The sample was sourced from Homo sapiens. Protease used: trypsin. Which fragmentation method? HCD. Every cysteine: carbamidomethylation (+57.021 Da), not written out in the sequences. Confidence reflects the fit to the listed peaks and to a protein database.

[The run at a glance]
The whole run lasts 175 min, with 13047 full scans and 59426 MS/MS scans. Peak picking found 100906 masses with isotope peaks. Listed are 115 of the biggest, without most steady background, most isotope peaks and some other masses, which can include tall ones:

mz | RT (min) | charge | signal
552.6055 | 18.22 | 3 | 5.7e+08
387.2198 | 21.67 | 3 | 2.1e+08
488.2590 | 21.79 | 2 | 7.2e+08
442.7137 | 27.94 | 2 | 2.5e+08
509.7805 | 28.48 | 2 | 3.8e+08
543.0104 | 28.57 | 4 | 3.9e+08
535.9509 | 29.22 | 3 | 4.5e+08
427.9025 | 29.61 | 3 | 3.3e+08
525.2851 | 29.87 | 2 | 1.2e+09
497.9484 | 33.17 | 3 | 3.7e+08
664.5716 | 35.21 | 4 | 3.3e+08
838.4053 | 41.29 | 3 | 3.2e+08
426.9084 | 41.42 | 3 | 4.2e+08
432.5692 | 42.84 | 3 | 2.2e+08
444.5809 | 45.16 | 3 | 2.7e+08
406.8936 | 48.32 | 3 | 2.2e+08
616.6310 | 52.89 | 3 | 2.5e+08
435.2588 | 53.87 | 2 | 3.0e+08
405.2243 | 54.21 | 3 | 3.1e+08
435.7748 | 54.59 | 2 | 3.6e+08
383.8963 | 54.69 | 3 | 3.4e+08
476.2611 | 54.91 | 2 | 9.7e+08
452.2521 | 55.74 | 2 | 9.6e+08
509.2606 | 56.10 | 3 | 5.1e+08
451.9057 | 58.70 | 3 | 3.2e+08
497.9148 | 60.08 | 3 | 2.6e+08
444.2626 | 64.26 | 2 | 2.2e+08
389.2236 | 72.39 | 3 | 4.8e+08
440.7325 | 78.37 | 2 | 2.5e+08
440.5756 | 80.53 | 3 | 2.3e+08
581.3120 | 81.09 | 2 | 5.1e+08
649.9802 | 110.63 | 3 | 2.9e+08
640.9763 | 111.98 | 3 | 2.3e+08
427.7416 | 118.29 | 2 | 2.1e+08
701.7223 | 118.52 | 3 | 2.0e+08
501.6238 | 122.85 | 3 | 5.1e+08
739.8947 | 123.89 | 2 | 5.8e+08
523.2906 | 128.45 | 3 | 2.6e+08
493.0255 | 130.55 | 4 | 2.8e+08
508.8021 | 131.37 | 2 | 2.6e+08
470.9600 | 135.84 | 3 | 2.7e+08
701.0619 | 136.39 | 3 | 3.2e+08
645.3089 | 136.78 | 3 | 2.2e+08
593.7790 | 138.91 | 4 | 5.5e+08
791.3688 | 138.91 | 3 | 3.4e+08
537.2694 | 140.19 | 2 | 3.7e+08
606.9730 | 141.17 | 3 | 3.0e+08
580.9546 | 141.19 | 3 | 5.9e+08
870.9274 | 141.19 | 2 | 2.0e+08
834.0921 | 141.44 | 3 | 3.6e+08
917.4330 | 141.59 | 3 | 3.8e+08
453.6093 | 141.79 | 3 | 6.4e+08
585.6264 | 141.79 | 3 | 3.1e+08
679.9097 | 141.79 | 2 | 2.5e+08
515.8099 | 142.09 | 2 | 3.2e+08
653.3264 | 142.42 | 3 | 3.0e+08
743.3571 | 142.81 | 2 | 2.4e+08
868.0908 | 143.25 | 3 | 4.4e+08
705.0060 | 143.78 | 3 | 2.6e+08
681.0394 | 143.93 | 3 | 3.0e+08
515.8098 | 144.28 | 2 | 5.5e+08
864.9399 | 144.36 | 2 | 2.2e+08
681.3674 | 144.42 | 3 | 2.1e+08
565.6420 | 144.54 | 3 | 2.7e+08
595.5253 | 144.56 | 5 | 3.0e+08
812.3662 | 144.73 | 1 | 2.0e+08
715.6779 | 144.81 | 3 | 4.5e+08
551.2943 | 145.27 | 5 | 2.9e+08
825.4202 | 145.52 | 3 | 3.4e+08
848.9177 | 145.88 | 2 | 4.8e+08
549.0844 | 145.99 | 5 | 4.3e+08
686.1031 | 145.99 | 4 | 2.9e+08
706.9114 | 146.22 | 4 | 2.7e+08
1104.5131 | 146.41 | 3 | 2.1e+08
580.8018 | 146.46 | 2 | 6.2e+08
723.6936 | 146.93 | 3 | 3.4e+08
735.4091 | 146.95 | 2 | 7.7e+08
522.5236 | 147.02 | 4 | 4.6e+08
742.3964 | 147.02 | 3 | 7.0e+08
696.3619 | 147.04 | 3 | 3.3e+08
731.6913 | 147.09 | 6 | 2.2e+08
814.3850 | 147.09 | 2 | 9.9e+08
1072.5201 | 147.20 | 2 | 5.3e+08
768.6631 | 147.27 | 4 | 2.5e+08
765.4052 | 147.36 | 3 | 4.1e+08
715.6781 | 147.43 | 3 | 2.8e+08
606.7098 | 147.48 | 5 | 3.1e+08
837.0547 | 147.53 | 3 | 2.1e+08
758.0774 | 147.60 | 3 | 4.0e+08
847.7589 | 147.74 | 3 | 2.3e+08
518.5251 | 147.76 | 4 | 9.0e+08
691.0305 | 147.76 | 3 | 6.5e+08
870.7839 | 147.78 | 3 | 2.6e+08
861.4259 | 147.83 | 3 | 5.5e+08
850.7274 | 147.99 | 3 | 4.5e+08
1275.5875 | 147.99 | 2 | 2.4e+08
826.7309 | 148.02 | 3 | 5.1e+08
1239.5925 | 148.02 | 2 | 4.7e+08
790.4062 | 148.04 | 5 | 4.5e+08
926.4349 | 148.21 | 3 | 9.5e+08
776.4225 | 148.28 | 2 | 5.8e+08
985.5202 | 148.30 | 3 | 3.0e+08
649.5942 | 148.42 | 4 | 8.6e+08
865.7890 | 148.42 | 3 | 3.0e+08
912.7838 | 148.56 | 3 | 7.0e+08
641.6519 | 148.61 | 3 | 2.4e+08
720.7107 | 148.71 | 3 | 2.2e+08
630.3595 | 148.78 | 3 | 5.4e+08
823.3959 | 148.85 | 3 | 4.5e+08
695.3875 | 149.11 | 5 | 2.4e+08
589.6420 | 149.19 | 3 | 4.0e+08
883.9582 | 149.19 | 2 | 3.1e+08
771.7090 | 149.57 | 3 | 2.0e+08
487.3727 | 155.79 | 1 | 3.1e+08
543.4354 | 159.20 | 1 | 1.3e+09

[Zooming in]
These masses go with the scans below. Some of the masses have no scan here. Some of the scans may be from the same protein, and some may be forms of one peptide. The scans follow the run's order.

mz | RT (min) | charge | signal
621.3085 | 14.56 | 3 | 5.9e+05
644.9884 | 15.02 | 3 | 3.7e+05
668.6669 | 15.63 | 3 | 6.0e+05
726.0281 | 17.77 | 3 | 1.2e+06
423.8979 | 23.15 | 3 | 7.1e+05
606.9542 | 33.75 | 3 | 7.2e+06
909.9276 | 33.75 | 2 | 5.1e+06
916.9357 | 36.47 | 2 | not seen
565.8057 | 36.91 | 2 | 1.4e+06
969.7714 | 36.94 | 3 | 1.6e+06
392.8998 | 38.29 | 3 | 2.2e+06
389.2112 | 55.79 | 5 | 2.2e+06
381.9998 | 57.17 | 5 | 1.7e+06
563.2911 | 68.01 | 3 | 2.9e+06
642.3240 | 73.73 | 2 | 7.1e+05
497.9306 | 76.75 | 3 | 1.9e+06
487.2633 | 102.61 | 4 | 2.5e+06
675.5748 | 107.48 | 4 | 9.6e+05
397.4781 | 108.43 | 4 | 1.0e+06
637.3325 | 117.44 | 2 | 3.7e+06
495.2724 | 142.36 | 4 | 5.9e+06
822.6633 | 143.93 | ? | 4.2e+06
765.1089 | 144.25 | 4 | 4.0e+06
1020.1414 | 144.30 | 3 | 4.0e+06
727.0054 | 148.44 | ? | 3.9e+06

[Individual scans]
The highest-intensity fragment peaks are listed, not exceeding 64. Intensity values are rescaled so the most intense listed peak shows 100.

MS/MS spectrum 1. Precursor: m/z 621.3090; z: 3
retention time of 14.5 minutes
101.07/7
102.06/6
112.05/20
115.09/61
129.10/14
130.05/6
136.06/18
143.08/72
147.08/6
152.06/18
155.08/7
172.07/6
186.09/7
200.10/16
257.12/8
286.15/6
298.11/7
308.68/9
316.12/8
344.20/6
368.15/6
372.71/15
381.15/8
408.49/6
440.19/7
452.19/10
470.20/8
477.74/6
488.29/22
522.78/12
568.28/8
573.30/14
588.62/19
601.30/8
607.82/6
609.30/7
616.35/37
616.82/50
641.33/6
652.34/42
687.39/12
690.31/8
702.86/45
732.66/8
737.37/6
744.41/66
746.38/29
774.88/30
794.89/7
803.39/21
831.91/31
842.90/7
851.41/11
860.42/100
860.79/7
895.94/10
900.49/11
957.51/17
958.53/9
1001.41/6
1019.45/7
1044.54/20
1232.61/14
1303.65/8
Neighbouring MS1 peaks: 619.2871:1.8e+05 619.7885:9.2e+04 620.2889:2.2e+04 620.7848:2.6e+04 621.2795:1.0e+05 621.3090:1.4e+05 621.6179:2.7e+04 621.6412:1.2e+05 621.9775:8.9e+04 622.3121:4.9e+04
Peptide call: AAGGGGSTASTSGGVGAGAGARGK (confidence 99%)
Peak annotations:
* 488.29 = y5
* 616.35 = y7
* 308.68 = y7++
* 687.39 = y8
* 344.20 = y8++
* 744.41 = y9
* 372.71 = y9++
* 900.49 = y11
* 957.51 = y12
* 1044.54 = y13
* 522.78 = y13++
* 573.30 = y14++
* 1232.61 = y15
* 616.82 = y15++
* 1303.65 = y16
* 652.34 = y16++
* 702.86 = y17++
* 746.38 = y18++
* 774.88 = y19++
* 803.39 = y20++
* 831.91 = y21++
* 860.42 = y22++
* 895.94 = y23++
* 143.08 = b2
* 200.10 = b3
* 257.12 = b4
* 1019.45 = b14
* 129.10 = y1-H2O
* 607.82 = y15-H2O++
* 737.37 = y18-H2O++
* 794.89 = y20-NH3++
* 851.41 = y22-H2O++
* 440.19 = b7-H2O
* 1001.41 = b14-H2O
* 115.09 = a2
* 172.07 = GGG internal
* 186.09 = AGG internal

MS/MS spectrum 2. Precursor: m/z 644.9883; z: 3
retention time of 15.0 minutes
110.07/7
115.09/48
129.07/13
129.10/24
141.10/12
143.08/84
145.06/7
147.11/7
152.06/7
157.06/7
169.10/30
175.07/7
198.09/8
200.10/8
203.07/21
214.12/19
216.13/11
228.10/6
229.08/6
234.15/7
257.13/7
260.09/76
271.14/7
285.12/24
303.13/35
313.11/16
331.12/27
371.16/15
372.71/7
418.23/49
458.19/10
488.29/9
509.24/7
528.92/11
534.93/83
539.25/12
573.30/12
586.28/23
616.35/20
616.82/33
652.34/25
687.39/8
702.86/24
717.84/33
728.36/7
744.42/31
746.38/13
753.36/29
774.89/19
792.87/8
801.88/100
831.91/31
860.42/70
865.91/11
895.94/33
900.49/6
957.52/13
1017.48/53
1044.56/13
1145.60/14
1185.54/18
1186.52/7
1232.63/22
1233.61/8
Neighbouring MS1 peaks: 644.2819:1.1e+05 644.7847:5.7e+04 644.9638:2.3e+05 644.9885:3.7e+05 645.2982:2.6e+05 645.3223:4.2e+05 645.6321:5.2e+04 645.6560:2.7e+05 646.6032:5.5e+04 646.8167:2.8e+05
Relative to scan 1, this peptide measures about 71.04 Da heavier. The peaks in common include that scan's y15++, y16++, y17++, y18++, y19++, y21++, y22++ and y23++. Moved by the same mass: that scan's b3 to 271.14 (b4 here).
Peptide call: AAAGGGGSTASTSGGVGAGAGARGK (confidence 99%)
Peak annotations:
* 147.11 = y1
* 488.29 = y5
* 616.35 = y7
* 687.39 = y8
* 744.42 = y9
* 372.71 = y9++
* 900.49 = y11
* 957.52 = y12
* 1044.56 = y13
* 1145.60 = y14
* 573.30 = y14++
* 1232.63 = y15
* 616.82 = y15++
* 652.34 = y16++
* 702.86 = y17++
* 746.38 = y18++
* 774.89 = y19++
* 831.91 = y21++
* 860.42 = y22++
* 895.94 = y23++
* 143.08 = b2
* 214.12 = b3
* 271.14 = b4
* 129.10 = y1-H2O
* 115.09 = a2
* 129.07 = AG internal
* 145.06 = GS internal
* 200.10 = AAG internal
* 257.13 = AAGG internal
* 303.13 = GGST internal

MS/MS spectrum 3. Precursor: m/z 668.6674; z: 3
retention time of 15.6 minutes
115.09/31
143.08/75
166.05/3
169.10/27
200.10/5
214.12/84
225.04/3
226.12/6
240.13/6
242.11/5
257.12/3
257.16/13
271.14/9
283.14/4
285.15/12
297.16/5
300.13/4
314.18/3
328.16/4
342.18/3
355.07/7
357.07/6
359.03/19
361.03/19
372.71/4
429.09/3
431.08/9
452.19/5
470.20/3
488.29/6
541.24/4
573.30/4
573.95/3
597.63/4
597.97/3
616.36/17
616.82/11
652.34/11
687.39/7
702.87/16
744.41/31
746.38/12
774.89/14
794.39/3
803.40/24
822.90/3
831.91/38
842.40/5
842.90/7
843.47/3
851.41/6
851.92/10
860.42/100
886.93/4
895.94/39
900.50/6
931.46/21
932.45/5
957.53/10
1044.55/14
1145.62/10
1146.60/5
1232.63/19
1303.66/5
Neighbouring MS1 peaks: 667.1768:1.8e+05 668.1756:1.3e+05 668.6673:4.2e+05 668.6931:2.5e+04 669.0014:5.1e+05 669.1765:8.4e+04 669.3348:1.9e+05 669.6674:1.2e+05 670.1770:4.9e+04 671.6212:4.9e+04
Against scan 2, the neutral mass is about 71.04 Da heavier. Shared peaks include that scan's y15++, y16++, y17++, y18++, y19++, y21++, y22++ and y23++. Shifted by that mass: that scan's b4 to 342.18 (b5 here).
Peptide call: AAAAGGGGSTASTSGGVGAGAGARGK (confidence 99%)
Peak annotations:
* 488.29 = y5
* 616.36 = y7
* 687.39 = y8
* 744.41 = y9
* 372.71 = y9++
* 843.47 = y10
* 900.50 = y11
* 957.53 = y12
* 1044.55 = y13
* 1145.62 = y14
* 573.30 = y14++
* 1232.63 = y15
* 616.82 = y15++
* 1303.66 = y16
* 652.34 = y16++
* 702.87 = y17++
* 746.38 = y18++
* 774.89 = y19++
* 803.40 = y20++
* 831.91 = y21++
* 860.42 = y22++
* 895.94 = y23++
* 597.63 = y23+++
* 931.46 = y24++
* 143.08 = b2
* 214.12 = b3
* 285.15 = b4
* 342.18 = b5
* 794.39 = y20-H2O++
* 822.90 = y21-H2O++
* 851.41 = y22-H2O++
* 851.92 = y22-NH3++
* 886.93 = y23-H2O++
* 115.09 = a2
* 257.16 = a4
* 314.18 = a5
* 200.10 = AAG internal
* 257.12 = AAGG internal
* 271.14 = AAAG internal

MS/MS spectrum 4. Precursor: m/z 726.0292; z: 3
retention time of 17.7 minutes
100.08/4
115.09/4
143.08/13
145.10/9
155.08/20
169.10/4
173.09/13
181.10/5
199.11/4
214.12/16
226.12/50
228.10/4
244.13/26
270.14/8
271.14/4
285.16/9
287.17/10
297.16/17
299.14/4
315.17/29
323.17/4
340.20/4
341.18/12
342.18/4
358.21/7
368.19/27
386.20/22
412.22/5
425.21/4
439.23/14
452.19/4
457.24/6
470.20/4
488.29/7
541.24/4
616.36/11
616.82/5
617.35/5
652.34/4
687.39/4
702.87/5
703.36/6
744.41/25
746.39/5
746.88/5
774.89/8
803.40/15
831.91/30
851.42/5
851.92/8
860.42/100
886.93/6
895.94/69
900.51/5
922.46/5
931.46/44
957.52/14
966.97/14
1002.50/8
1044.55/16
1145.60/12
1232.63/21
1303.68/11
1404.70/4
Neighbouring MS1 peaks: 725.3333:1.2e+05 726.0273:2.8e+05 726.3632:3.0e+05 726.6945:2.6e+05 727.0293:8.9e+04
Relative to scan 3, the neutral mass is about 172.09 Da heavier. The peaks in common include scan 3's y16++, y17++, y19++, y20++, y21++, y22++, y23++ and y24++. Shifted by that mass: that scan's b2 to 315.17 (b4 here), b3 to 386.20 (b5 here), b4 to 457.24 (b6 here).
Peptide call: ATAAAAGGGGSTASTSGGVGAGAGARGK (confidence 99%)
Peak annotations:
* 488.29 = y5
* 616.36 = y7
* 687.39 = y8
* 744.41 = y9
* 957.52 = y12
* 1044.55 = y13
* 1145.60 = y14
* 1232.63 = y15
* 616.82 = y15++
* 1303.68 = y16
* 652.34 = y16++
* 702.87 = y17++
* 774.89 = y19++
* 803.40 = y20++
* 831.91 = y21++
* 860.42 = y22++
* 895.94 = y23++
* 931.46 = y24++
* 966.97 = y25++
* 1002.50 = y26++
* 173.09 = b2
* 244.13 = b3
* 315.17 = b4
* 386.20 = b5
* 457.24 = b6
* 851.42 = y22-H2O++
* 886.93 = y23-H2O++
* 922.46 = y24-H2O++
* 155.08 = b2-H2O
* 226.12 = b3-H2O
* 297.16 = b4-H2O
* 368.19 = b5-H2O
* 439.23 = b6-H2O
* 145.10 = a2
* 287.17 = a4
* 358.21 = a5
* 115.09 = AA-CO internal
* 143.08 = AA internal
* 214.12 = AAA internal
* 271.14 = AAAG internal
* 285.16 = AAAA internal
* 703.36 = y17++ M+1
* 851.92 = y22-H2O++ M+1

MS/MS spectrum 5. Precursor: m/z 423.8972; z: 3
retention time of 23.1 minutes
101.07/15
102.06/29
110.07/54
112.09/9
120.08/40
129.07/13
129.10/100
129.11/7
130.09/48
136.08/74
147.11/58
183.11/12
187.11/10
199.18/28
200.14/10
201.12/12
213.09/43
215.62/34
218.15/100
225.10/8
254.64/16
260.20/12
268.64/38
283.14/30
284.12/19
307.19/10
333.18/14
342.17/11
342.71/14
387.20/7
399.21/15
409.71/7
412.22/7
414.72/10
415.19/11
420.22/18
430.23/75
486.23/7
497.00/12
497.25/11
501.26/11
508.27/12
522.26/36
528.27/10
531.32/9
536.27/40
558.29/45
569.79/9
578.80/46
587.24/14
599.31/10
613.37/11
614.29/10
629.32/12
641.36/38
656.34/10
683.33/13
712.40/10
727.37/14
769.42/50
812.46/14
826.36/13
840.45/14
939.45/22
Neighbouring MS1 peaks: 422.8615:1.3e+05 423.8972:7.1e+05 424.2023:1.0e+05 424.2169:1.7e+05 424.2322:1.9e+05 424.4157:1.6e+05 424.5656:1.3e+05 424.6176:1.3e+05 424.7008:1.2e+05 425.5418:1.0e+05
Peptide call: LIREEAGAPDAK (confidence 99%)
Peak annotations:
* 147.11 = y1
* 218.15 = y2
* 333.18 = y3
* 430.23 = y4
* 215.62 = y4++
* 501.26 = y5
* 558.29 = y6
* 629.32 = y7
* 522.26 = y10++
* 578.80 = y11++
* 641.36 = b5
* 712.40 = b6
* 769.42 = b7
* 840.45 = b8
* 129.10 = y1-H2O
* 130.09 = y1-NH3
* 200.14 = y2-H2O
* 201.12 = y2-NH3
* 412.22 = y4-H2O
* 569.79 = y11-H2O++
* 199.18 = a2
* 613.37 = a5
* 812.46 = a8
* 101.07 = AG-CO internal
* 129.07 = AG internal
* 213.09 = PD internal
* 284.12 = APD internal
* 415.19 = REE internal
* 486.23 = REEA internal
* 528.27 = IREE internal
* 102.06 = E immonium
* 112.09 = R-NH3 immonium

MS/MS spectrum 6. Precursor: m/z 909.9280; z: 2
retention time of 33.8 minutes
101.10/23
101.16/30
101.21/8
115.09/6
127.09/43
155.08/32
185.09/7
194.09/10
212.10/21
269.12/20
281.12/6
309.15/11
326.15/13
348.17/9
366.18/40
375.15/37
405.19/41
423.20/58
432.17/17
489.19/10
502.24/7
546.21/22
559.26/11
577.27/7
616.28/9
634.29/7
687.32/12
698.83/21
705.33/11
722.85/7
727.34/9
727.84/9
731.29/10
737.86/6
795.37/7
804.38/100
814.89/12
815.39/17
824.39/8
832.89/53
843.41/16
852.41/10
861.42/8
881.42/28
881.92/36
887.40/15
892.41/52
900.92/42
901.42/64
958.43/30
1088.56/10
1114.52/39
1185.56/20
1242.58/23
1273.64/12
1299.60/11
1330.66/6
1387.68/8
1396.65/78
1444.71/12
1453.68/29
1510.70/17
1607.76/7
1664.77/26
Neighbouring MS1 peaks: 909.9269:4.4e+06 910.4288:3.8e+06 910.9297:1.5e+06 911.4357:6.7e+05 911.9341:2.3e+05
Peptide call: GPGPGGPGGAGVARGGAGGGPSGD (confidence 99%)
Peak annotations:
* 375.15 = y4
* 432.17 = y5
* 489.19 = y6
* 546.21 = y7
* 731.29 = y10
* 887.40 = y11
* 958.43 = y12
* 1114.52 = y14
* 1185.56 = y15
* 1242.58 = y16
* 1299.60 = y17
* 1396.65 = y18
* 698.83 = y18++
* 1453.68 = y19
* 727.34 = y19++
* 1510.70 = y20
* 1607.76 = y21
* 804.38 = y21++
* 1664.77 = y22
* 832.89 = y22++
* 881.42 = y23++
* 155.08 = b2
* 212.10 = b3
* 309.15 = b4
* 366.18 = b5
* 423.20 = b6
* 577.27 = b8
* 634.29 = b9
* 705.33 = b10
* 861.42 = b12
* 1088.56 = b14
* 1273.64 = b17
* 1330.66 = b18
* 1387.68 = b19
* 1444.71 = b20
* 722.85 = b20++
* 814.89 = b22++
* 843.41 = b23++
* 795.37 = y21-H2O++
* 194.09 = b3-H2O
* 348.17 = b5-H2O
* 405.19 = b6-H2O
* 502.24 = b7-H2O
* 559.26 = b8-H2O
* 616.28 = b9-H2O
* 687.32 = b10-H2O
* 127.09 = a2
* 900.92 = prec-H2O++
* 901.42 = prec-NH3++
* 185.09 = PS internal
* 269.12 = GPGG internal
* 727.84 = y19++ M+1
* 815.39 = b22++ M+1
* 881.92 = y23++ M+1

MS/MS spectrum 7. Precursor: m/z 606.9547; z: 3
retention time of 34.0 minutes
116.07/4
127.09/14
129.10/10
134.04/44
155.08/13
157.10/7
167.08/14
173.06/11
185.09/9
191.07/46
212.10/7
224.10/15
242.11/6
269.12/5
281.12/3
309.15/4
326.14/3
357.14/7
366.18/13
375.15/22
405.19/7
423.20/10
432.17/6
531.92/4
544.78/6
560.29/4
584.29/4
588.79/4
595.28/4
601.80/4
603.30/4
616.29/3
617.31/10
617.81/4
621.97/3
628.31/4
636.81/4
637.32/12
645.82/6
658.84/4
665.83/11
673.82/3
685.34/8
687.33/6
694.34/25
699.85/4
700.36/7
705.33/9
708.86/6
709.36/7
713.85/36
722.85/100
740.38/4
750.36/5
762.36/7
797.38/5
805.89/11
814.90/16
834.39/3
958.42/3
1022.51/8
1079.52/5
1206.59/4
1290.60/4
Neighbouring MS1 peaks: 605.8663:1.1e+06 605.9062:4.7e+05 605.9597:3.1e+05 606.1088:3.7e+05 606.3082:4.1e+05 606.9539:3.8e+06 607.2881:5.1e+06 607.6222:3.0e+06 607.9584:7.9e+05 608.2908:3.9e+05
The same neutral mass as scan 6, in a different charge state and at about the same time. Shared peaks include that scan's b5, b6, b10, b20++, b22++, y4, y5 and y12.
Peptide call: GPGPGGPGGAGVARGGAGGGPSGD (confidence 99%)
Peak annotations:
* 134.04 = y1
* 191.07 = y2
* 375.15 = y4
* 432.17 = y5
* 958.42 = y12
* 155.08 = b2
* 212.10 = b3
* 309.15 = b4
* 366.18 = b5
* 423.20 = b6
* 705.33 = b10
* 762.36 = b11
* 544.78 = b14++
* 601.80 = b16++
* 637.32 = b17++
* 665.83 = b18++
* 694.34 = b19++
* 722.85 = b20++
* 814.90 = b22++
* 173.06 = y2-H2O
* 357.14 = y4-H2O
* 405.19 = b6-H2O
* 628.31 = b17-H2O++
* 685.34 = b19-H2O++
* 713.85 = b20-H2O++
* 805.89 = b22-H2O++
* 834.39 = b23-H2O++
* 127.09 = a2
* 129.10 = GV-CO internal
* 157.10 = GV internal
* 167.08 = PS-H2O internal
* 185.09 = PS internal
* 224.10 = GPS-H2O internal
* 242.11 = GPS internal
* 269.12 = GPGG internal

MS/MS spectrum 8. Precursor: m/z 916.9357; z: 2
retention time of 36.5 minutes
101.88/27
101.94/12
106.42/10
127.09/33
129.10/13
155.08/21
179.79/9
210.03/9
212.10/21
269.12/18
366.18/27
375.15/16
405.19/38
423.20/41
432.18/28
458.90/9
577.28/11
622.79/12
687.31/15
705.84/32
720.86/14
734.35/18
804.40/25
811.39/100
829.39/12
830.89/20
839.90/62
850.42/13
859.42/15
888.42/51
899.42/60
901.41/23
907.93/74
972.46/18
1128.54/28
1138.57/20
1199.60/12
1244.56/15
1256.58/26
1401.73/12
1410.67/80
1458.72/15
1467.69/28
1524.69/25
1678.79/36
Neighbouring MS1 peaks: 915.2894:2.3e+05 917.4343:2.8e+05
Against scan 7, this peptide measures about 14.01 Da heavier. The peaks in common include that scan's b2, b3, b5, b6, y4 and y5. Shifted by that mass: that scan's y12 to 972.46.
Peptide call: GPGPGGPGGAGVAR(me)GGAGGGPSGD (confidence 85%)
Peak annotations:
* 375.15 = y4
* 432.18 = y5
* 901.41 = y11
* 972.46 = y12
* 1128.54 = y14
* 1256.58 = y16
* 1410.67 = y18
* 705.84 = y18++
* 1467.69 = y19
* 734.35 = y19++
* 1524.69 = y20
* 811.39 = y21++
* 1678.79 = y22
* 839.90 = y22++
* 888.42 = y23++
* 155.08 = b2
* 212.10 = b3
* 366.18 = b5
* 423.20 = b6
* 577.28 = b8
* 1458.72 = b20
* 850.42 = b23++
* 830.89 = y22-H2O++
* 405.19 = b6-H2O
* 687.31 = b10-H2O
* 1199.60 = b16-NH3
* 720.86 = b20-H2O++
* 127.09 = a2
* 907.93 = prec-H2O++
* 269.12 = GPGG internal

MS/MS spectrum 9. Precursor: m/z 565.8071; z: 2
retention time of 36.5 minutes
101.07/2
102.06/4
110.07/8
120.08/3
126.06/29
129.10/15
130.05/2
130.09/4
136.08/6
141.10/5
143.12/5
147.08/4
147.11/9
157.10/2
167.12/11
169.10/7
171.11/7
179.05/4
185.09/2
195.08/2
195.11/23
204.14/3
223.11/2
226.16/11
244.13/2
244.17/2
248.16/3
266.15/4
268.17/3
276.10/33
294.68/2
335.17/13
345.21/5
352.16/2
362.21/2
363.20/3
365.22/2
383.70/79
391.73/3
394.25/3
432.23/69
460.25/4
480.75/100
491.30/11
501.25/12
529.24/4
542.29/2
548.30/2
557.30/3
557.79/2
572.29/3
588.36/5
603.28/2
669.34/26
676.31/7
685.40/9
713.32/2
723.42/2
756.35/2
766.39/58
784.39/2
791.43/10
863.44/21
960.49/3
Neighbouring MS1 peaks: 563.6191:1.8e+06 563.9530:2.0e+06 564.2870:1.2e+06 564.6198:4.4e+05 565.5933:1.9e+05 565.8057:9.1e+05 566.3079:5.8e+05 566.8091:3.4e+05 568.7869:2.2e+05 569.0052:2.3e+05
Peptide call: VAPPPPAPKPC (confidence 99%)
Peak annotations:
* 179.05 = y1
* 276.10 = y2
* 501.25 = y4
* 572.29 = y5
* 669.34 = y6
* 335.17 = y6++
* 766.39 = y7
* 383.70 = y7++
* 863.44 = y8
* 432.23 = y8++
* 960.49 = y9
* 480.75 = y9++
* 171.11 = b2
* 268.17 = b3
* 365.22 = b4
* 143.12 = a2
* 141.10 = AP-CO internal
* 167.12 = PP-CO internal
* 169.10 = AP internal
* 195.11 = PP internal
* 226.16 = PK internal
* 266.15 = APP internal
* 363.20 = APPP internal
* 394.25 = PAPK internal
* 460.25 = PPPPA internal
* 491.30 = PPAPK internal

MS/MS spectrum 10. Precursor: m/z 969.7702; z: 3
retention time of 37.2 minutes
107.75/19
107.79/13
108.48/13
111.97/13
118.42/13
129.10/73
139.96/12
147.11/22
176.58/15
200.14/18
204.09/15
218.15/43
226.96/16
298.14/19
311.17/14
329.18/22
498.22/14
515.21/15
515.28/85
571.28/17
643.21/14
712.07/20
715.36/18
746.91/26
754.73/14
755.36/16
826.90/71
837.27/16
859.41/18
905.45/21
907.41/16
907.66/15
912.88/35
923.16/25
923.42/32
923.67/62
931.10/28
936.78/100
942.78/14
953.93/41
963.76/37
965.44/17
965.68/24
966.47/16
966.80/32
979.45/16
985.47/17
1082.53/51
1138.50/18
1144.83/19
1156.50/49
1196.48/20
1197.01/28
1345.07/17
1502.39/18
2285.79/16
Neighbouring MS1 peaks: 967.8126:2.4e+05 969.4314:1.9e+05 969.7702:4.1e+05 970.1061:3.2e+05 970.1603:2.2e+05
Peptide call: not identified

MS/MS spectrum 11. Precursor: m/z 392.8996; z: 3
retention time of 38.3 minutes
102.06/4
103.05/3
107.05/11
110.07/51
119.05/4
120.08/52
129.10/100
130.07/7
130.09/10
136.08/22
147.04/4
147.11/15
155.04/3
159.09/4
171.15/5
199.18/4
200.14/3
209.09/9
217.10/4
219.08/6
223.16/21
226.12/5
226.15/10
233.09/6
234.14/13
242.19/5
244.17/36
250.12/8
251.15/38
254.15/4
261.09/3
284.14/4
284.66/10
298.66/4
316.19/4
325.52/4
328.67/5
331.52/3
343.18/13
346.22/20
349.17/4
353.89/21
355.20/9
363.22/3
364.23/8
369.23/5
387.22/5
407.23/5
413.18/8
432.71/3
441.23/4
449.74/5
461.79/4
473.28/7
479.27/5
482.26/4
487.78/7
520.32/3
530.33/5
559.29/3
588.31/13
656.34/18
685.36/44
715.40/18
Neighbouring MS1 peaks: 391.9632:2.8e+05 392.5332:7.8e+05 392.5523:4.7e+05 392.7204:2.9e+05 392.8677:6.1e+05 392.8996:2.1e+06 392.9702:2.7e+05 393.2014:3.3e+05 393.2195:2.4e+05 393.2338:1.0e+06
Peptide call: HLLKPDRNLA (confidence 99%)
Peak annotations:
* 473.28 = y4
* 588.31 = y5
* 685.36 = y6
* 343.18 = y6++
* 407.23 = y7++
* 520.32 = y9++
* 251.15 = b2
* 364.23 = b3
* 487.78 = b8++
* 346.22 = b3-H2O
* 479.27 = b8-NH3++
* 223.16 = a2
* 387.22 = prec-NH3+++
* 110.07 = H immonium

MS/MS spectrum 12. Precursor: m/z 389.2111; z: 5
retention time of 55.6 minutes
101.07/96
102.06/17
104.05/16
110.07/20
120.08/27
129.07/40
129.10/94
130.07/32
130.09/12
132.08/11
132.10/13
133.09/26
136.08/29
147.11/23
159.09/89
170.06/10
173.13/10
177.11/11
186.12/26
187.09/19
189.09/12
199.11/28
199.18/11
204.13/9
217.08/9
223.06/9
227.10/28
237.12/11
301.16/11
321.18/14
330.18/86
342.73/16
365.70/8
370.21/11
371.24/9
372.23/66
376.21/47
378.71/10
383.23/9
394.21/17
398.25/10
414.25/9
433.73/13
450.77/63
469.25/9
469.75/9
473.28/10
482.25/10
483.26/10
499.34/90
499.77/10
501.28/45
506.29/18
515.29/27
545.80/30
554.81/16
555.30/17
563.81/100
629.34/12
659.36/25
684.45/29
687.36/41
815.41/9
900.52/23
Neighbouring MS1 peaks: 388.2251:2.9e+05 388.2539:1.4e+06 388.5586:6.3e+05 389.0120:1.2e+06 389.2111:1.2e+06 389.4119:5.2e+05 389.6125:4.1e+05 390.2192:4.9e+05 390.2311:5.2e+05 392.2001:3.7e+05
Peptide call: GAGSRLSWPESEGKPRVK as its M+1 isotope (confidence 90%)
Peak annotations:
* 147.11 = y1
* 499.34 = y4
* 684.45 = y6
* 342.73 = y6++
* 900.52 = y8
* 450.77 = y8++
* 515.29 = y9++
* 563.81 = y10++
* 376.21 = y10+++
* 129.07 = b2
* 629.34 = b7
* 815.41 = b8
* 129.10 = y1-H2O
* 130.09 = y1-NH3
* 398.25 = y7-H2O++
* 506.29 = y9-H2O++
* 554.81 = y10-H2O++
* 555.30 = y10-NH3++
* 101.07 = a2
* 186.12 = GK internal
* 189.09 = ES-CO internal
* 199.11 = PE-CO internal
* 217.08 = ES internal
* 227.10 = PE internal
* 301.16 = GSR internal
* 414.25 = GSRL internal
* 102.06 = E immonium
* 159.09 = W immonium

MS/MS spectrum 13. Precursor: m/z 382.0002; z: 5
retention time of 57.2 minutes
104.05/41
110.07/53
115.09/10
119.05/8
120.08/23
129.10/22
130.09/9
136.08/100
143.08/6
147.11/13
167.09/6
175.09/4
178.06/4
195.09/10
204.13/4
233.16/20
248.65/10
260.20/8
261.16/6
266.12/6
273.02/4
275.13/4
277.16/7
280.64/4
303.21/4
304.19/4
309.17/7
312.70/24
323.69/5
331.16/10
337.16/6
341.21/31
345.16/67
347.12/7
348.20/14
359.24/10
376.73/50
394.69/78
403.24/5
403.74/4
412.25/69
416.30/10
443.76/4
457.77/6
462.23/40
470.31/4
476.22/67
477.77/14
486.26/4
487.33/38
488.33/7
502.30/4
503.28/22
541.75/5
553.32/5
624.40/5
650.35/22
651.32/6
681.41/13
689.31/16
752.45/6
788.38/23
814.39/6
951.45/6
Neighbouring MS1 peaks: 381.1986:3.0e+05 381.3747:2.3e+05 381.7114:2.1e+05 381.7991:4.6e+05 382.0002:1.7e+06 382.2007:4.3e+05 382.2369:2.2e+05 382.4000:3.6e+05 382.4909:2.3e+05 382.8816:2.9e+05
Peptide call: HHREEVYMAAGHALRK as its M+1 isotope (confidence 99%)
Peak annotations:
* 147.11 = y1
* 303.21 = y2
* 416.30 = y3
* 487.33 = y4
* 624.40 = y5
* 312.70 = y5++
* 681.41 = y6
* 341.21 = y6++
* 752.45 = y7
* 376.73 = y7++
* 412.25 = y8++
* 477.77 = y9++
* 275.13 = b2
* 280.64 = b4++
* 689.31 = b5
* 345.16 = b5++
* 788.38 = b6
* 394.69 = b6++
* 951.45 = b7
* 476.22 = b7++
* 541.75 = b8++
* 129.10 = y1-H2O
* 130.09 = y1-NH3
* 470.31 = y4-NH3
* 304.19 = y5-NH3++
* 403.74 = y8-NH3++
* 115.09 = AA-CO internal
* 143.08 = AA internal
* 167.09 = GH-CO internal
* 195.09 = GH internal
* 266.12 = AGH internal
* 337.16 = AAGH internal
* 104.05 = M immonium
* 110.07 = H immonium
* 136.08 = Y immonium

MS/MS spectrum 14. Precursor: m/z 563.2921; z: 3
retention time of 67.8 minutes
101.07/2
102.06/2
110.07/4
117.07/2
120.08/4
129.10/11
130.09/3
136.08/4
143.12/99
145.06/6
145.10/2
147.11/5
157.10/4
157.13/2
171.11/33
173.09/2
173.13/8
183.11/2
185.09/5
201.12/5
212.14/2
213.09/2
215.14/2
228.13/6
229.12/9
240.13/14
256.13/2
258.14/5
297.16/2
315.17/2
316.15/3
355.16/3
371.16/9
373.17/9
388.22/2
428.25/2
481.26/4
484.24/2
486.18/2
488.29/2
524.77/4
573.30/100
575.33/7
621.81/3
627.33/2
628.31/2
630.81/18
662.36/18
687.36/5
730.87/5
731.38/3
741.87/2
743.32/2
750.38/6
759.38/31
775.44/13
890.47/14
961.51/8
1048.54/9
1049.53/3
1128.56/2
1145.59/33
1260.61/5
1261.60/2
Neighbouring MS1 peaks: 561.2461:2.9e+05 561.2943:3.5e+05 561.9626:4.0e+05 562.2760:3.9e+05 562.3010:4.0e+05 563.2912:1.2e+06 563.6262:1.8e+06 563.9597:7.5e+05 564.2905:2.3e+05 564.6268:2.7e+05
Peptide call: AVGSLDPSADLSSQRGK (confidence 99%)
Peak annotations:
* 147.11 = y1
* 488.29 = y4
* 575.33 = y5
* 662.36 = y6
* 775.44 = y7
* 388.22 = y7++
* 890.47 = y8
* 961.51 = y9
* 481.26 = y9++
* 1048.54 = y10
* 524.77 = y10++
* 1145.59 = y11
* 573.30 = y11++
* 1260.61 = y12
* 630.81 = y12++
* 687.36 = y13++
* 730.87 = y14++
* 759.38 = y15++
* 171.11 = b2
* 228.13 = b3
* 315.17 = b4
* 428.25 = b5
* 129.10 = y1-H2O
* 130.09 = y1-NH3
* 1128.56 = y11-NH3
* 621.81 = y12-H2O++
* 750.38 = y15-H2O++
* 297.16 = b4-H2O
* 143.12 = a2
* 117.07 = GS-CO internal
* 145.06 = GS internal
* 157.10 = VG internal
* 173.13 = SL-CO internal
* 183.11 = SL-H2O internal
* 185.09 = PS internal
* 201.12 = SL internal
* 213.09 = DP internal
* 229.12 = LD internal
* 240.13 = GSL-H2O internal
* 256.13 = PSA internal
* 258.14 = GSL internal
* 316.15 = SLD internal
* 371.16 = DPSA internal
* 373.17 = GSLD internal
* 484.24 = PSADL internal
* 101.07 = Q immonium

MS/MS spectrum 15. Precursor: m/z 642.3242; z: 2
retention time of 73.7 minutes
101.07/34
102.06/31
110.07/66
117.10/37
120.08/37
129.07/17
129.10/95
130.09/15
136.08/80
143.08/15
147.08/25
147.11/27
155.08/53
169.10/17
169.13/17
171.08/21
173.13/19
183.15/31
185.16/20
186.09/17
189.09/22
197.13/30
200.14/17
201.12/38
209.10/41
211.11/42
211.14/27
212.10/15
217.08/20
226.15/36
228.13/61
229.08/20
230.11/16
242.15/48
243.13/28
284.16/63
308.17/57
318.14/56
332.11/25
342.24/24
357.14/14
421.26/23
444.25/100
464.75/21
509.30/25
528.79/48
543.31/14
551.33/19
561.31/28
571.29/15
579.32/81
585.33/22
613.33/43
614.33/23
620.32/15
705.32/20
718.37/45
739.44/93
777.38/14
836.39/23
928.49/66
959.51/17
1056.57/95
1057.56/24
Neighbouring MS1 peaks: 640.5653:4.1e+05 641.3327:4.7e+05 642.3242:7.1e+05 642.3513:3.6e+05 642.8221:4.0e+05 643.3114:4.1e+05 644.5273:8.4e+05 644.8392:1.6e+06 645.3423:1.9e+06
Peptide call: AHVIGTPCSTQI (confidence 80%)
Peak annotations:
* 705.32 = y6
* 209.10 = b2
* 308.17 = b3
* 421.26 = b4
* 579.32 = b6
* 836.39 = b8
* 242.15 = y2-H2O
* 243.13 = y2-NH3
* 561.31 = b6-H2O
* 551.33 = a6
* 101.07 = Q immonium
* 110.07 = H immonium

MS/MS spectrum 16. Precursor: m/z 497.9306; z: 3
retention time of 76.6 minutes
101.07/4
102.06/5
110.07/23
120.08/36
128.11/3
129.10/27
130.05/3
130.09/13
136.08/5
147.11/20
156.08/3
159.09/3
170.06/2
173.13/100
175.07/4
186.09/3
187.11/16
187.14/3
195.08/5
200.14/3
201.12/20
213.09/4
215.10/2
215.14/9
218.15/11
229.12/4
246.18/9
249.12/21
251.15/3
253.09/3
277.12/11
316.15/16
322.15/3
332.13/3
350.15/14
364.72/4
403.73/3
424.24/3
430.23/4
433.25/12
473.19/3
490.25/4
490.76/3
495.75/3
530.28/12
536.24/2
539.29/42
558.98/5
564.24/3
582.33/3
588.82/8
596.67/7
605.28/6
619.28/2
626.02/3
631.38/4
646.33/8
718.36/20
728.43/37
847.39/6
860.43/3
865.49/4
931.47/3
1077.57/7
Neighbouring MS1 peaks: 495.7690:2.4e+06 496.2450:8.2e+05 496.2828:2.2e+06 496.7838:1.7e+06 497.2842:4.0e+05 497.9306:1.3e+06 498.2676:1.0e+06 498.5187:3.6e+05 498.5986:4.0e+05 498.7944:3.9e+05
Peptide call: SLDVPDHPAATGLAK (confidence 99%)
Peak annotations:
* 147.11 = y1
* 218.15 = y2
* 631.38 = y7
* 728.43 = y8
* 364.72 = y8++
* 865.49 = y9
* 433.25 = y9++
* 490.76 = y10++
* 1077.57 = y11
* 539.29 = y11++
* 588.82 = y12++
* 646.33 = y13++
* 201.12 = b2
* 316.15 = b3
* 129.10 = y1-H2O
* 130.09 = y1-NH3
* 200.14 = y2-H2O
* 424.24 = y9-H2O++
* 530.28 = y11-H2O++
* 173.13 = a2
* 187.11 = DV-CO internal
* 213.09 = PD internal
* 215.10 = DV internal
* 229.12 = LD internal
* 253.09 = DH internal
* 350.15 = PDH internal
* 110.07 = H immonium

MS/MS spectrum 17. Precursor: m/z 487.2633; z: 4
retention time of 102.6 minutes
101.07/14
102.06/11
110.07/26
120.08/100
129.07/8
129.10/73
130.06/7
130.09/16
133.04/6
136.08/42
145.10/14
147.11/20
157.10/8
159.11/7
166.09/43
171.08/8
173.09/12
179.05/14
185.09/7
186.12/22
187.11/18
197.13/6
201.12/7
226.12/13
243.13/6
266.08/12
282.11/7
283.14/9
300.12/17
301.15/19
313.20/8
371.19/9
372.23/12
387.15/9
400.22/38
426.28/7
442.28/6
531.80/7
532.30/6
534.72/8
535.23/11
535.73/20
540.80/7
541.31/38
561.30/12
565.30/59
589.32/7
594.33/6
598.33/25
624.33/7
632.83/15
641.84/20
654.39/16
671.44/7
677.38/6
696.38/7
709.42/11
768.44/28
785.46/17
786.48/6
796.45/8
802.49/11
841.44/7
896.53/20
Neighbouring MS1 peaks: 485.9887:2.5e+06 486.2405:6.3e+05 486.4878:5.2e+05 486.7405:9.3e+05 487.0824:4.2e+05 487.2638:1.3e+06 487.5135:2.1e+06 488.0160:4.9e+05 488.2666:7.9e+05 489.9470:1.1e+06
Peptide call: GVRVELNKPSDSVGKDVF (confidence 99%)
Peak annotations:
* 166.09 = y1
* 565.30 = y5
* 157.10 = b2
* 313.20 = b3
* 541.31 = b5
* 654.39 = b6
* 768.44 = b7
* 896.53 = b8
* 540.80 = b10++
* 598.33 = b11++
* 641.84 = b12++
* 841.44 = b16++
* 561.30 = b16+++
* 594.33 = b17+++
* 531.80 = b10-H2O++
* 532.30 = b10-NH3++
* 589.32 = b11-H2O++
* 632.83 = b12-H2O++
* 129.10 = a2
* 159.11 = SV-CO internal
* 185.09 = PS internal
* 186.12 = GK internal
* 187.11 = SV internal
* 243.13 = EL internal
* 282.11 = PSD-H2O internal
* 300.12 = PSD internal
* 301.15 = GKD internal
* 372.23 = SVGK internal
* 387.15 = PSDS internal
* 400.22 = VGKD internal
* 102.06 = E immonium
* 120.08 = F immonium

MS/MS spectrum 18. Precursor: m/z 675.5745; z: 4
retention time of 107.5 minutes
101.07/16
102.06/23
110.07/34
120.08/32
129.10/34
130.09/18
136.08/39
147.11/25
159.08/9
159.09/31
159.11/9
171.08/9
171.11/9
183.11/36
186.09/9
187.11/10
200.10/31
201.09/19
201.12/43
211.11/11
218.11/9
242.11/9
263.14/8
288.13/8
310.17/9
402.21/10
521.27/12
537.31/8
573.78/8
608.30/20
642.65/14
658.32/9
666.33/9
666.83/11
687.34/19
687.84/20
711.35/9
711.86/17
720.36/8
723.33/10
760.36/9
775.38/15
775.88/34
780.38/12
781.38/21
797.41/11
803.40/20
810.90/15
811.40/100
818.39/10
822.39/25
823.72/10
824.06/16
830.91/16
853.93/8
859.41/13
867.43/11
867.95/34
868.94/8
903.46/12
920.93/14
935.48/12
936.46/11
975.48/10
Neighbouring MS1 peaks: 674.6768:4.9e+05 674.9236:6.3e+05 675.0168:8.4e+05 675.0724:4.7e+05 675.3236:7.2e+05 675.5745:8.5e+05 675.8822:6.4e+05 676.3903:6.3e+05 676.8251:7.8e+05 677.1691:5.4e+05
Peptide call: EVEYRTTTGTWAETHIVDSPNYK as its M+2 isotope (confidence 99%)
Peak annotations:
* 147.11 = y1
* 310.17 = y2
* 521.27 = y4
* 608.30 = y5
* 723.33 = y6
* 822.39 = y7
* 935.48 = y8
* 687.34 = y12++
* 780.38 = y13++
* 859.41 = y15++
* 823.72 = y21+++
* 129.10 = y1-H2O
* 130.09 = y1-NH3
* 211.11 = b2-H2O
* 760.36 = b6-H2O
* 102.06 = a1
* 201.12 = a2
* 110.07 = H immonium
* 136.08 = Y immonium
* 159.09 = W immonium
* 687.84 = y12++ M+1

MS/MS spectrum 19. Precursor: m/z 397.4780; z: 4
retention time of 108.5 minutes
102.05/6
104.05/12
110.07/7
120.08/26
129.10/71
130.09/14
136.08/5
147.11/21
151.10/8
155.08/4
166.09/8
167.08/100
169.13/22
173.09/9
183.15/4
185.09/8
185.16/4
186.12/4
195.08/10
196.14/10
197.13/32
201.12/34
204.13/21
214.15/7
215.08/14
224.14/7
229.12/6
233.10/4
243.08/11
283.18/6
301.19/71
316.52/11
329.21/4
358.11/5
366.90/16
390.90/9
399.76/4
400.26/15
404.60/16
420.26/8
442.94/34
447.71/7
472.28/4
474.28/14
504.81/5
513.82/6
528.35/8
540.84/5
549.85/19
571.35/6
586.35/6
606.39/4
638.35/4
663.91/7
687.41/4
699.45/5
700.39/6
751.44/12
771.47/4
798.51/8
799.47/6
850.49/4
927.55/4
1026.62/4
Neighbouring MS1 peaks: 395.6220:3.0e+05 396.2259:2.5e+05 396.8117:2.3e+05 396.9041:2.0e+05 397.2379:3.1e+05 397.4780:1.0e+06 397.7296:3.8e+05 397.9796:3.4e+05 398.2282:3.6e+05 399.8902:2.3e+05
Peptide call: EMDLLRTTVKVPGK (confidence 99%)
Peak annotations:
* 147.11 = y1
* 204.13 = y2
* 301.19 = y3
* 151.10 = y3++
* 400.26 = y4
* 528.35 = y5
* 329.21 = y9+++
* 549.85 = y10++
* 366.90 = y10+++
* 606.39 = y11++
* 404.60 = y11+++
* 663.91 = y12++
* 442.94 = y12+++
* 129.10 = y1-H2O
* 130.09 = y1-NH3
* 186.12 = y2-H2O
* 283.18 = y3-H2O
* 540.84 = y10-H2O++
* 243.08 = b2-H2O
* 358.11 = b3-H2O
* 102.05 = a1
* 233.10 = a2
* 104.05 = M immonium

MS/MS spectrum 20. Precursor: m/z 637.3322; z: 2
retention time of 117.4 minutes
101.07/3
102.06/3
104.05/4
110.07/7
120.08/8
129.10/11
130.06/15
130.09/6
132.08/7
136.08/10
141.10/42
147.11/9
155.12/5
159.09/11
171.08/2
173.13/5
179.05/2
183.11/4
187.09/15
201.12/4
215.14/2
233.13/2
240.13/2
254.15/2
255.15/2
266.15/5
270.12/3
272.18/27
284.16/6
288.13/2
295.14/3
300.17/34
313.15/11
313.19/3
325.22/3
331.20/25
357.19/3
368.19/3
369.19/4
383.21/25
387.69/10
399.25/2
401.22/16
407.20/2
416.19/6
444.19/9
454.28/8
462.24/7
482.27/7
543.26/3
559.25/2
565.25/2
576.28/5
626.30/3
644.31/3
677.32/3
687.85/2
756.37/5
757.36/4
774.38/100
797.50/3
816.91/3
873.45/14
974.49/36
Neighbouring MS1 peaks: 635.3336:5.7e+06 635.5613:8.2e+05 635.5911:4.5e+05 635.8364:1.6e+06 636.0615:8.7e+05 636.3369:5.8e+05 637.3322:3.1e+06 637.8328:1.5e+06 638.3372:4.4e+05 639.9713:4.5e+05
Peptide call: LWTVPTNMPSK (confidence 99%)
Peak annotations:
* 147.11 = y1
* 331.20 = y3
* 462.24 = y4
* 576.28 = y5
* 677.32 = y6
* 774.38 = y7
* 387.69 = y7++
* 873.45 = y8
* 974.49 = y9
* 300.17 = b2
* 401.22 = b3
* 129.10 = y1-H2O
* 130.09 = y1-NH3
* 313.19 = y3-H2O
* 559.25 = y5-NH3
* 756.37 = y7-H2O
* 757.36 = y7-NH3
* 383.21 = b3-H2O
* 482.27 = b4-H2O
* 272.18 = a2
* 173.13 = TV-CO internal
* 183.11 = TV-H2O internal
* 201.12 = TV internal
* 270.12 = WT-H2O internal
* 288.13 = WT internal
* 295.14 = PTN-H2O internal
* 313.15 = PTN internal
* 444.19 = PTNM internal
* 104.05 = M immonium
* 159.09 = W immonium

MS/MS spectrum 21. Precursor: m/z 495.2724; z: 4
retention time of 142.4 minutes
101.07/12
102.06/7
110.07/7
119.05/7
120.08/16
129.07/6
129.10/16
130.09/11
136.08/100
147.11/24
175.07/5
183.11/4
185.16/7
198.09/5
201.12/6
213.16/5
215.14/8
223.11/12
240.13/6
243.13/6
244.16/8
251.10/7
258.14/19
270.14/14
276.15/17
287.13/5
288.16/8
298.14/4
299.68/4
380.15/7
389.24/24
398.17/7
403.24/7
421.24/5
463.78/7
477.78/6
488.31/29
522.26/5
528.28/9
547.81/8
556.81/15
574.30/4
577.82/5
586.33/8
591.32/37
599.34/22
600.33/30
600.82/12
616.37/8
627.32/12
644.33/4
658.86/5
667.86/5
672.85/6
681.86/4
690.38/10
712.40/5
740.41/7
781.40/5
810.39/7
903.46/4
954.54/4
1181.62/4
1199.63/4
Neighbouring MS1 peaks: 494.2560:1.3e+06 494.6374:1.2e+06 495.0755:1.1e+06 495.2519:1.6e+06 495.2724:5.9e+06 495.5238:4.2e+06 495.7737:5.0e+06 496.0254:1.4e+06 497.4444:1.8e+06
Peptide call: SSLIHRFLTGSYQVLEK (confidence 99%)
Peak annotations:
* 147.11 = y1
* 276.15 = y2
* 389.24 = y3
* 488.31 = y4
* 616.37 = y5
* 175.07 = b2
* 288.16 = b3
* 421.24 = b7++
* 477.78 = b8++
* 556.81 = b10++
* 600.33 = b11++
* 681.86 = b12++
* 129.10 = y1-H2O
* 130.09 = y1-NH3
* 258.14 = y2-H2O
* 599.34 = y5-NH3
* 299.68 = y5-H2O++
* 270.14 = b3-H2O
* 547.81 = b10-H2O++
* 591.32 = b11-H2O++
* 183.11 = SL-H2O internal
* 185.16 = VL-CO internal
* 201.12 = SL internal
* 213.16 = VL internal
* 215.14 = LT internal
* 223.11 = SY-CO internal
* 243.13 = LE internal
* 251.10 = SY internal
* 101.07 = Q immonium
* 102.06 = E immonium
* 110.07 = H immonium
* 120.08 = F immonium
* 136.08 = Y immonium

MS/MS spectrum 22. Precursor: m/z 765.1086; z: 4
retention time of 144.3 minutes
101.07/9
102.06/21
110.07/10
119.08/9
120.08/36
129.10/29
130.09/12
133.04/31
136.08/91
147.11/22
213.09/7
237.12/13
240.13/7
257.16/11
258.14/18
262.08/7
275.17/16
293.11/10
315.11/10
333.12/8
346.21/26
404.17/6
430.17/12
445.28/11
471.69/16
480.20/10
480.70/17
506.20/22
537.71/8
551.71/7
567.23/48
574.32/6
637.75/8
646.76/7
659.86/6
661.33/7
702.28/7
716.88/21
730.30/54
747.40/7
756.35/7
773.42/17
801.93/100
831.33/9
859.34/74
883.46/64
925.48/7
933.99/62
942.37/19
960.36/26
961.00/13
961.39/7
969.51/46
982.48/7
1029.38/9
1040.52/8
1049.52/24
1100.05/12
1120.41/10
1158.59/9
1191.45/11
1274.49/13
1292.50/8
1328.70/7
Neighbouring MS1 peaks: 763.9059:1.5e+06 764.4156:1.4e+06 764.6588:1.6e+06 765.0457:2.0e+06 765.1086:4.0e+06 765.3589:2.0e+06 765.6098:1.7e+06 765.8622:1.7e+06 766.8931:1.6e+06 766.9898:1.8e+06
Peptide call: RCSYYETCATYGLNVDRVFQEVAQK (confidence 99%)
Peak annotations:
* 147.11 = y1
* 275.17 = y2
* 346.21 = y3
* 445.28 = y4
* 574.32 = y5
* 659.86 = y11++
* 716.88 = y12++
* 773.42 = y13++
* 801.93 = y14++
* 883.46 = y15++
* 933.99 = y16++
* 969.51 = y17++
* 1049.52 = y18++
* 1100.05 = y19++
* 404.17 = b3
* 567.23 = b4
* 730.30 = b5
* 859.34 = b6
* 430.17 = b6++
* 480.70 = b7++
* 1120.41 = b8
* 1191.45 = b9
* 1292.50 = b10
* 646.76 = b10++
* 129.10 = y1-H2O
* 130.09 = y1-NH3
* 257.16 = y2-H2O
* 258.14 = y2-NH3
* 925.48 = y16-NH3++
* 961.00 = y17-NH3++
* 1040.52 = y18-H2O++
* 942.37 = b7-H2O
* 471.69 = b7-H2O++
* 551.71 = b8-H2O++
* 1274.49 = b10-H2O
* 637.75 = b10-H2O++
* 262.08 = TC internal
* 293.11 = YE internal
* 315.11 = TCA-H2O internal
* 333.12 = TCA internal
* 101.07 = Q immonium
* 102.06 = E immonium
* 120.08 = F immonium
* 133.04 = C(cam) immonium
* 136.08 = Y immonium

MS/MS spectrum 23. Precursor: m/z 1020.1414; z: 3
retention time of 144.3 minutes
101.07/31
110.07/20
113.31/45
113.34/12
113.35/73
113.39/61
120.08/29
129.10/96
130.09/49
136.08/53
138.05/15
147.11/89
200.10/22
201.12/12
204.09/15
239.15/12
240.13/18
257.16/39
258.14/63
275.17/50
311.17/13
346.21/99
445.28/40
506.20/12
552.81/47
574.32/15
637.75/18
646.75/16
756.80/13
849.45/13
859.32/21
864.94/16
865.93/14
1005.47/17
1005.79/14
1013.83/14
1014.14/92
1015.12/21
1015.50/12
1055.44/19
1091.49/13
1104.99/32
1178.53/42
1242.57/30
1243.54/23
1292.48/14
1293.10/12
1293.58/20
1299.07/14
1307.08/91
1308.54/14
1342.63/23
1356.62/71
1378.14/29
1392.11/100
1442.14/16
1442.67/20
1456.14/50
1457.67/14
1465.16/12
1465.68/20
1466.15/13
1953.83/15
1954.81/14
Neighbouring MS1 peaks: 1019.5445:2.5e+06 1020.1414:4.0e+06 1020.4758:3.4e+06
Peptide call: RCSYYETCATYGLNVDRVFQEVAQK as its M+1 isotope (confidence 99%)
Peak annotations:
* 147.11 = y1
* 275.17 = y2
* 346.21 = y3
* 445.28 = y4
* 574.32 = y5
* 849.45 = y7
* 552.81 = y9++
* 1292.48 = b10
* 646.75 = b10++
* 756.80 = b12++
* 1953.83 = b16
* 1055.44 = b17++
* 1104.99 = b18++
* 1178.53 = b19++
* 1242.57 = b20++
* 1307.08 = b21++
* 1356.62 = b22++
* 1392.11 = b23++
* 1456.14 = b24++
* 129.10 = y1-H2O
* 130.09 = y1-NH3
* 257.16 = y2-H2O
* 258.14 = y2-NH3
* 1442.14 = y24-H2O++
* 1442.67 = y24-NH3++
* 637.75 = b10-H2O++
* 1014.14 = prec-NH3+++
* 200.10 = AQ internal
* 101.07 = Q immonium
* 120.08 = F immonium
* 136.08 = Y immonium

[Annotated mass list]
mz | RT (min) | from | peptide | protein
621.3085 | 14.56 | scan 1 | AAGGGGSTASTSGGVGAGAGARGK | AGAP2
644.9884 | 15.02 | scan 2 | AAAGGGGSTASTSGGVGAGAGARGK | AGAP2
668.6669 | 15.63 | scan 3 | AAAAGGGGSTASTSGGVGAGAGARGK | AGAP2
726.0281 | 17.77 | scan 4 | ATAAAAGGGGSTASTSGGVGAGAGARGK | AGAP2
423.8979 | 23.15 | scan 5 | LIREEAGAPDAK | AGAP2
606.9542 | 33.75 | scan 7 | GPGPGGPGGAGVARGGAGGGPSGD | NRGN
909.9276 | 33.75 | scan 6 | GPGPGGPGGAGVARGGAGGGPSGD | NRGN
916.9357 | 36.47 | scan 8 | GPGPGGPGGAGVAR(me)GGAGGGPSGD | NRGN
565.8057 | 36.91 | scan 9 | VAPPPPAPKPC | AGAP2
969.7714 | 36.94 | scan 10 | unassigned | -
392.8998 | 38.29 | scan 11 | HLLKPDRNLA | AGAP2
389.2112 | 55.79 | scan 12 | GAGSRLSWPESEGKPRVK as its M+1 isotope | AGAP2
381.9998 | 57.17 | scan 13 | HHREEVYMAAGHALRK as its M+1 isotope | ELFN2
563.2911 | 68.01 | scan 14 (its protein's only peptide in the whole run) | AVGSLDPSADLSSQRGK | PTPRT (rests on one peptide)
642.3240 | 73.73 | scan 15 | AHVIGTPCSTQI (uncertain) | OMG, if the peptide is right
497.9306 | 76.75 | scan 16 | SLDVPDHPAATGLAK | ELFN2
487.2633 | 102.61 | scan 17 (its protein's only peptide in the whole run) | GVRVELNKPSDSVGKDVF | EGLN1 (rests on one peptide)
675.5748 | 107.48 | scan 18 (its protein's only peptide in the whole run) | EVEYRTTTGTWAETHIVDSPNYK as its M+2 isotope | PTPRT (rests on one peptide)
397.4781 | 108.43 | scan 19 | EMDLLRTTVKVPGK | AGAP2
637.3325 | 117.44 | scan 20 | LWTVPTNMPSK | OMG
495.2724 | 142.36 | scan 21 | SSLIHRFLTGSYQVLEK | AGAP2
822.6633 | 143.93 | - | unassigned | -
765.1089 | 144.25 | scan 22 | RCSYYETCATYGLNVDRVFQEVAQK | AGAP2
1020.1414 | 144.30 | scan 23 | RCSYYETCATYGLNVDRVFQEVAQK as its M+1 isotope | AGAP2
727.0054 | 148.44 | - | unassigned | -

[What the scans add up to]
- Scans 1, 2, 3, 4, 5, 9, 11, 12, 19, 21, 22 and 23: 11 peptides of Arf-GAP with GTPase, ANK repeat and PH domain-containing protein 2 (AGAP2, Q99490). These scans cover residues 180-190, 205-222, 238-265, 420-436, 456-467, 541-565, 725-738 and 795-804 of its 1192 residues.
- Scans 13 and 16: 2 peptides of Protein phosphatase 1 regulatory subunit 29 (ELFN2, Q5R3F8). These scans cover residues 644-658 and 779-794 of its 820 residues.
- Scans 14 and 18: 2 peptides of Receptor-type tyrosine-protein phosphatase T (PTPRT, O14522). These scans cover residues 324-346 and 525-541 of its 1441 residues.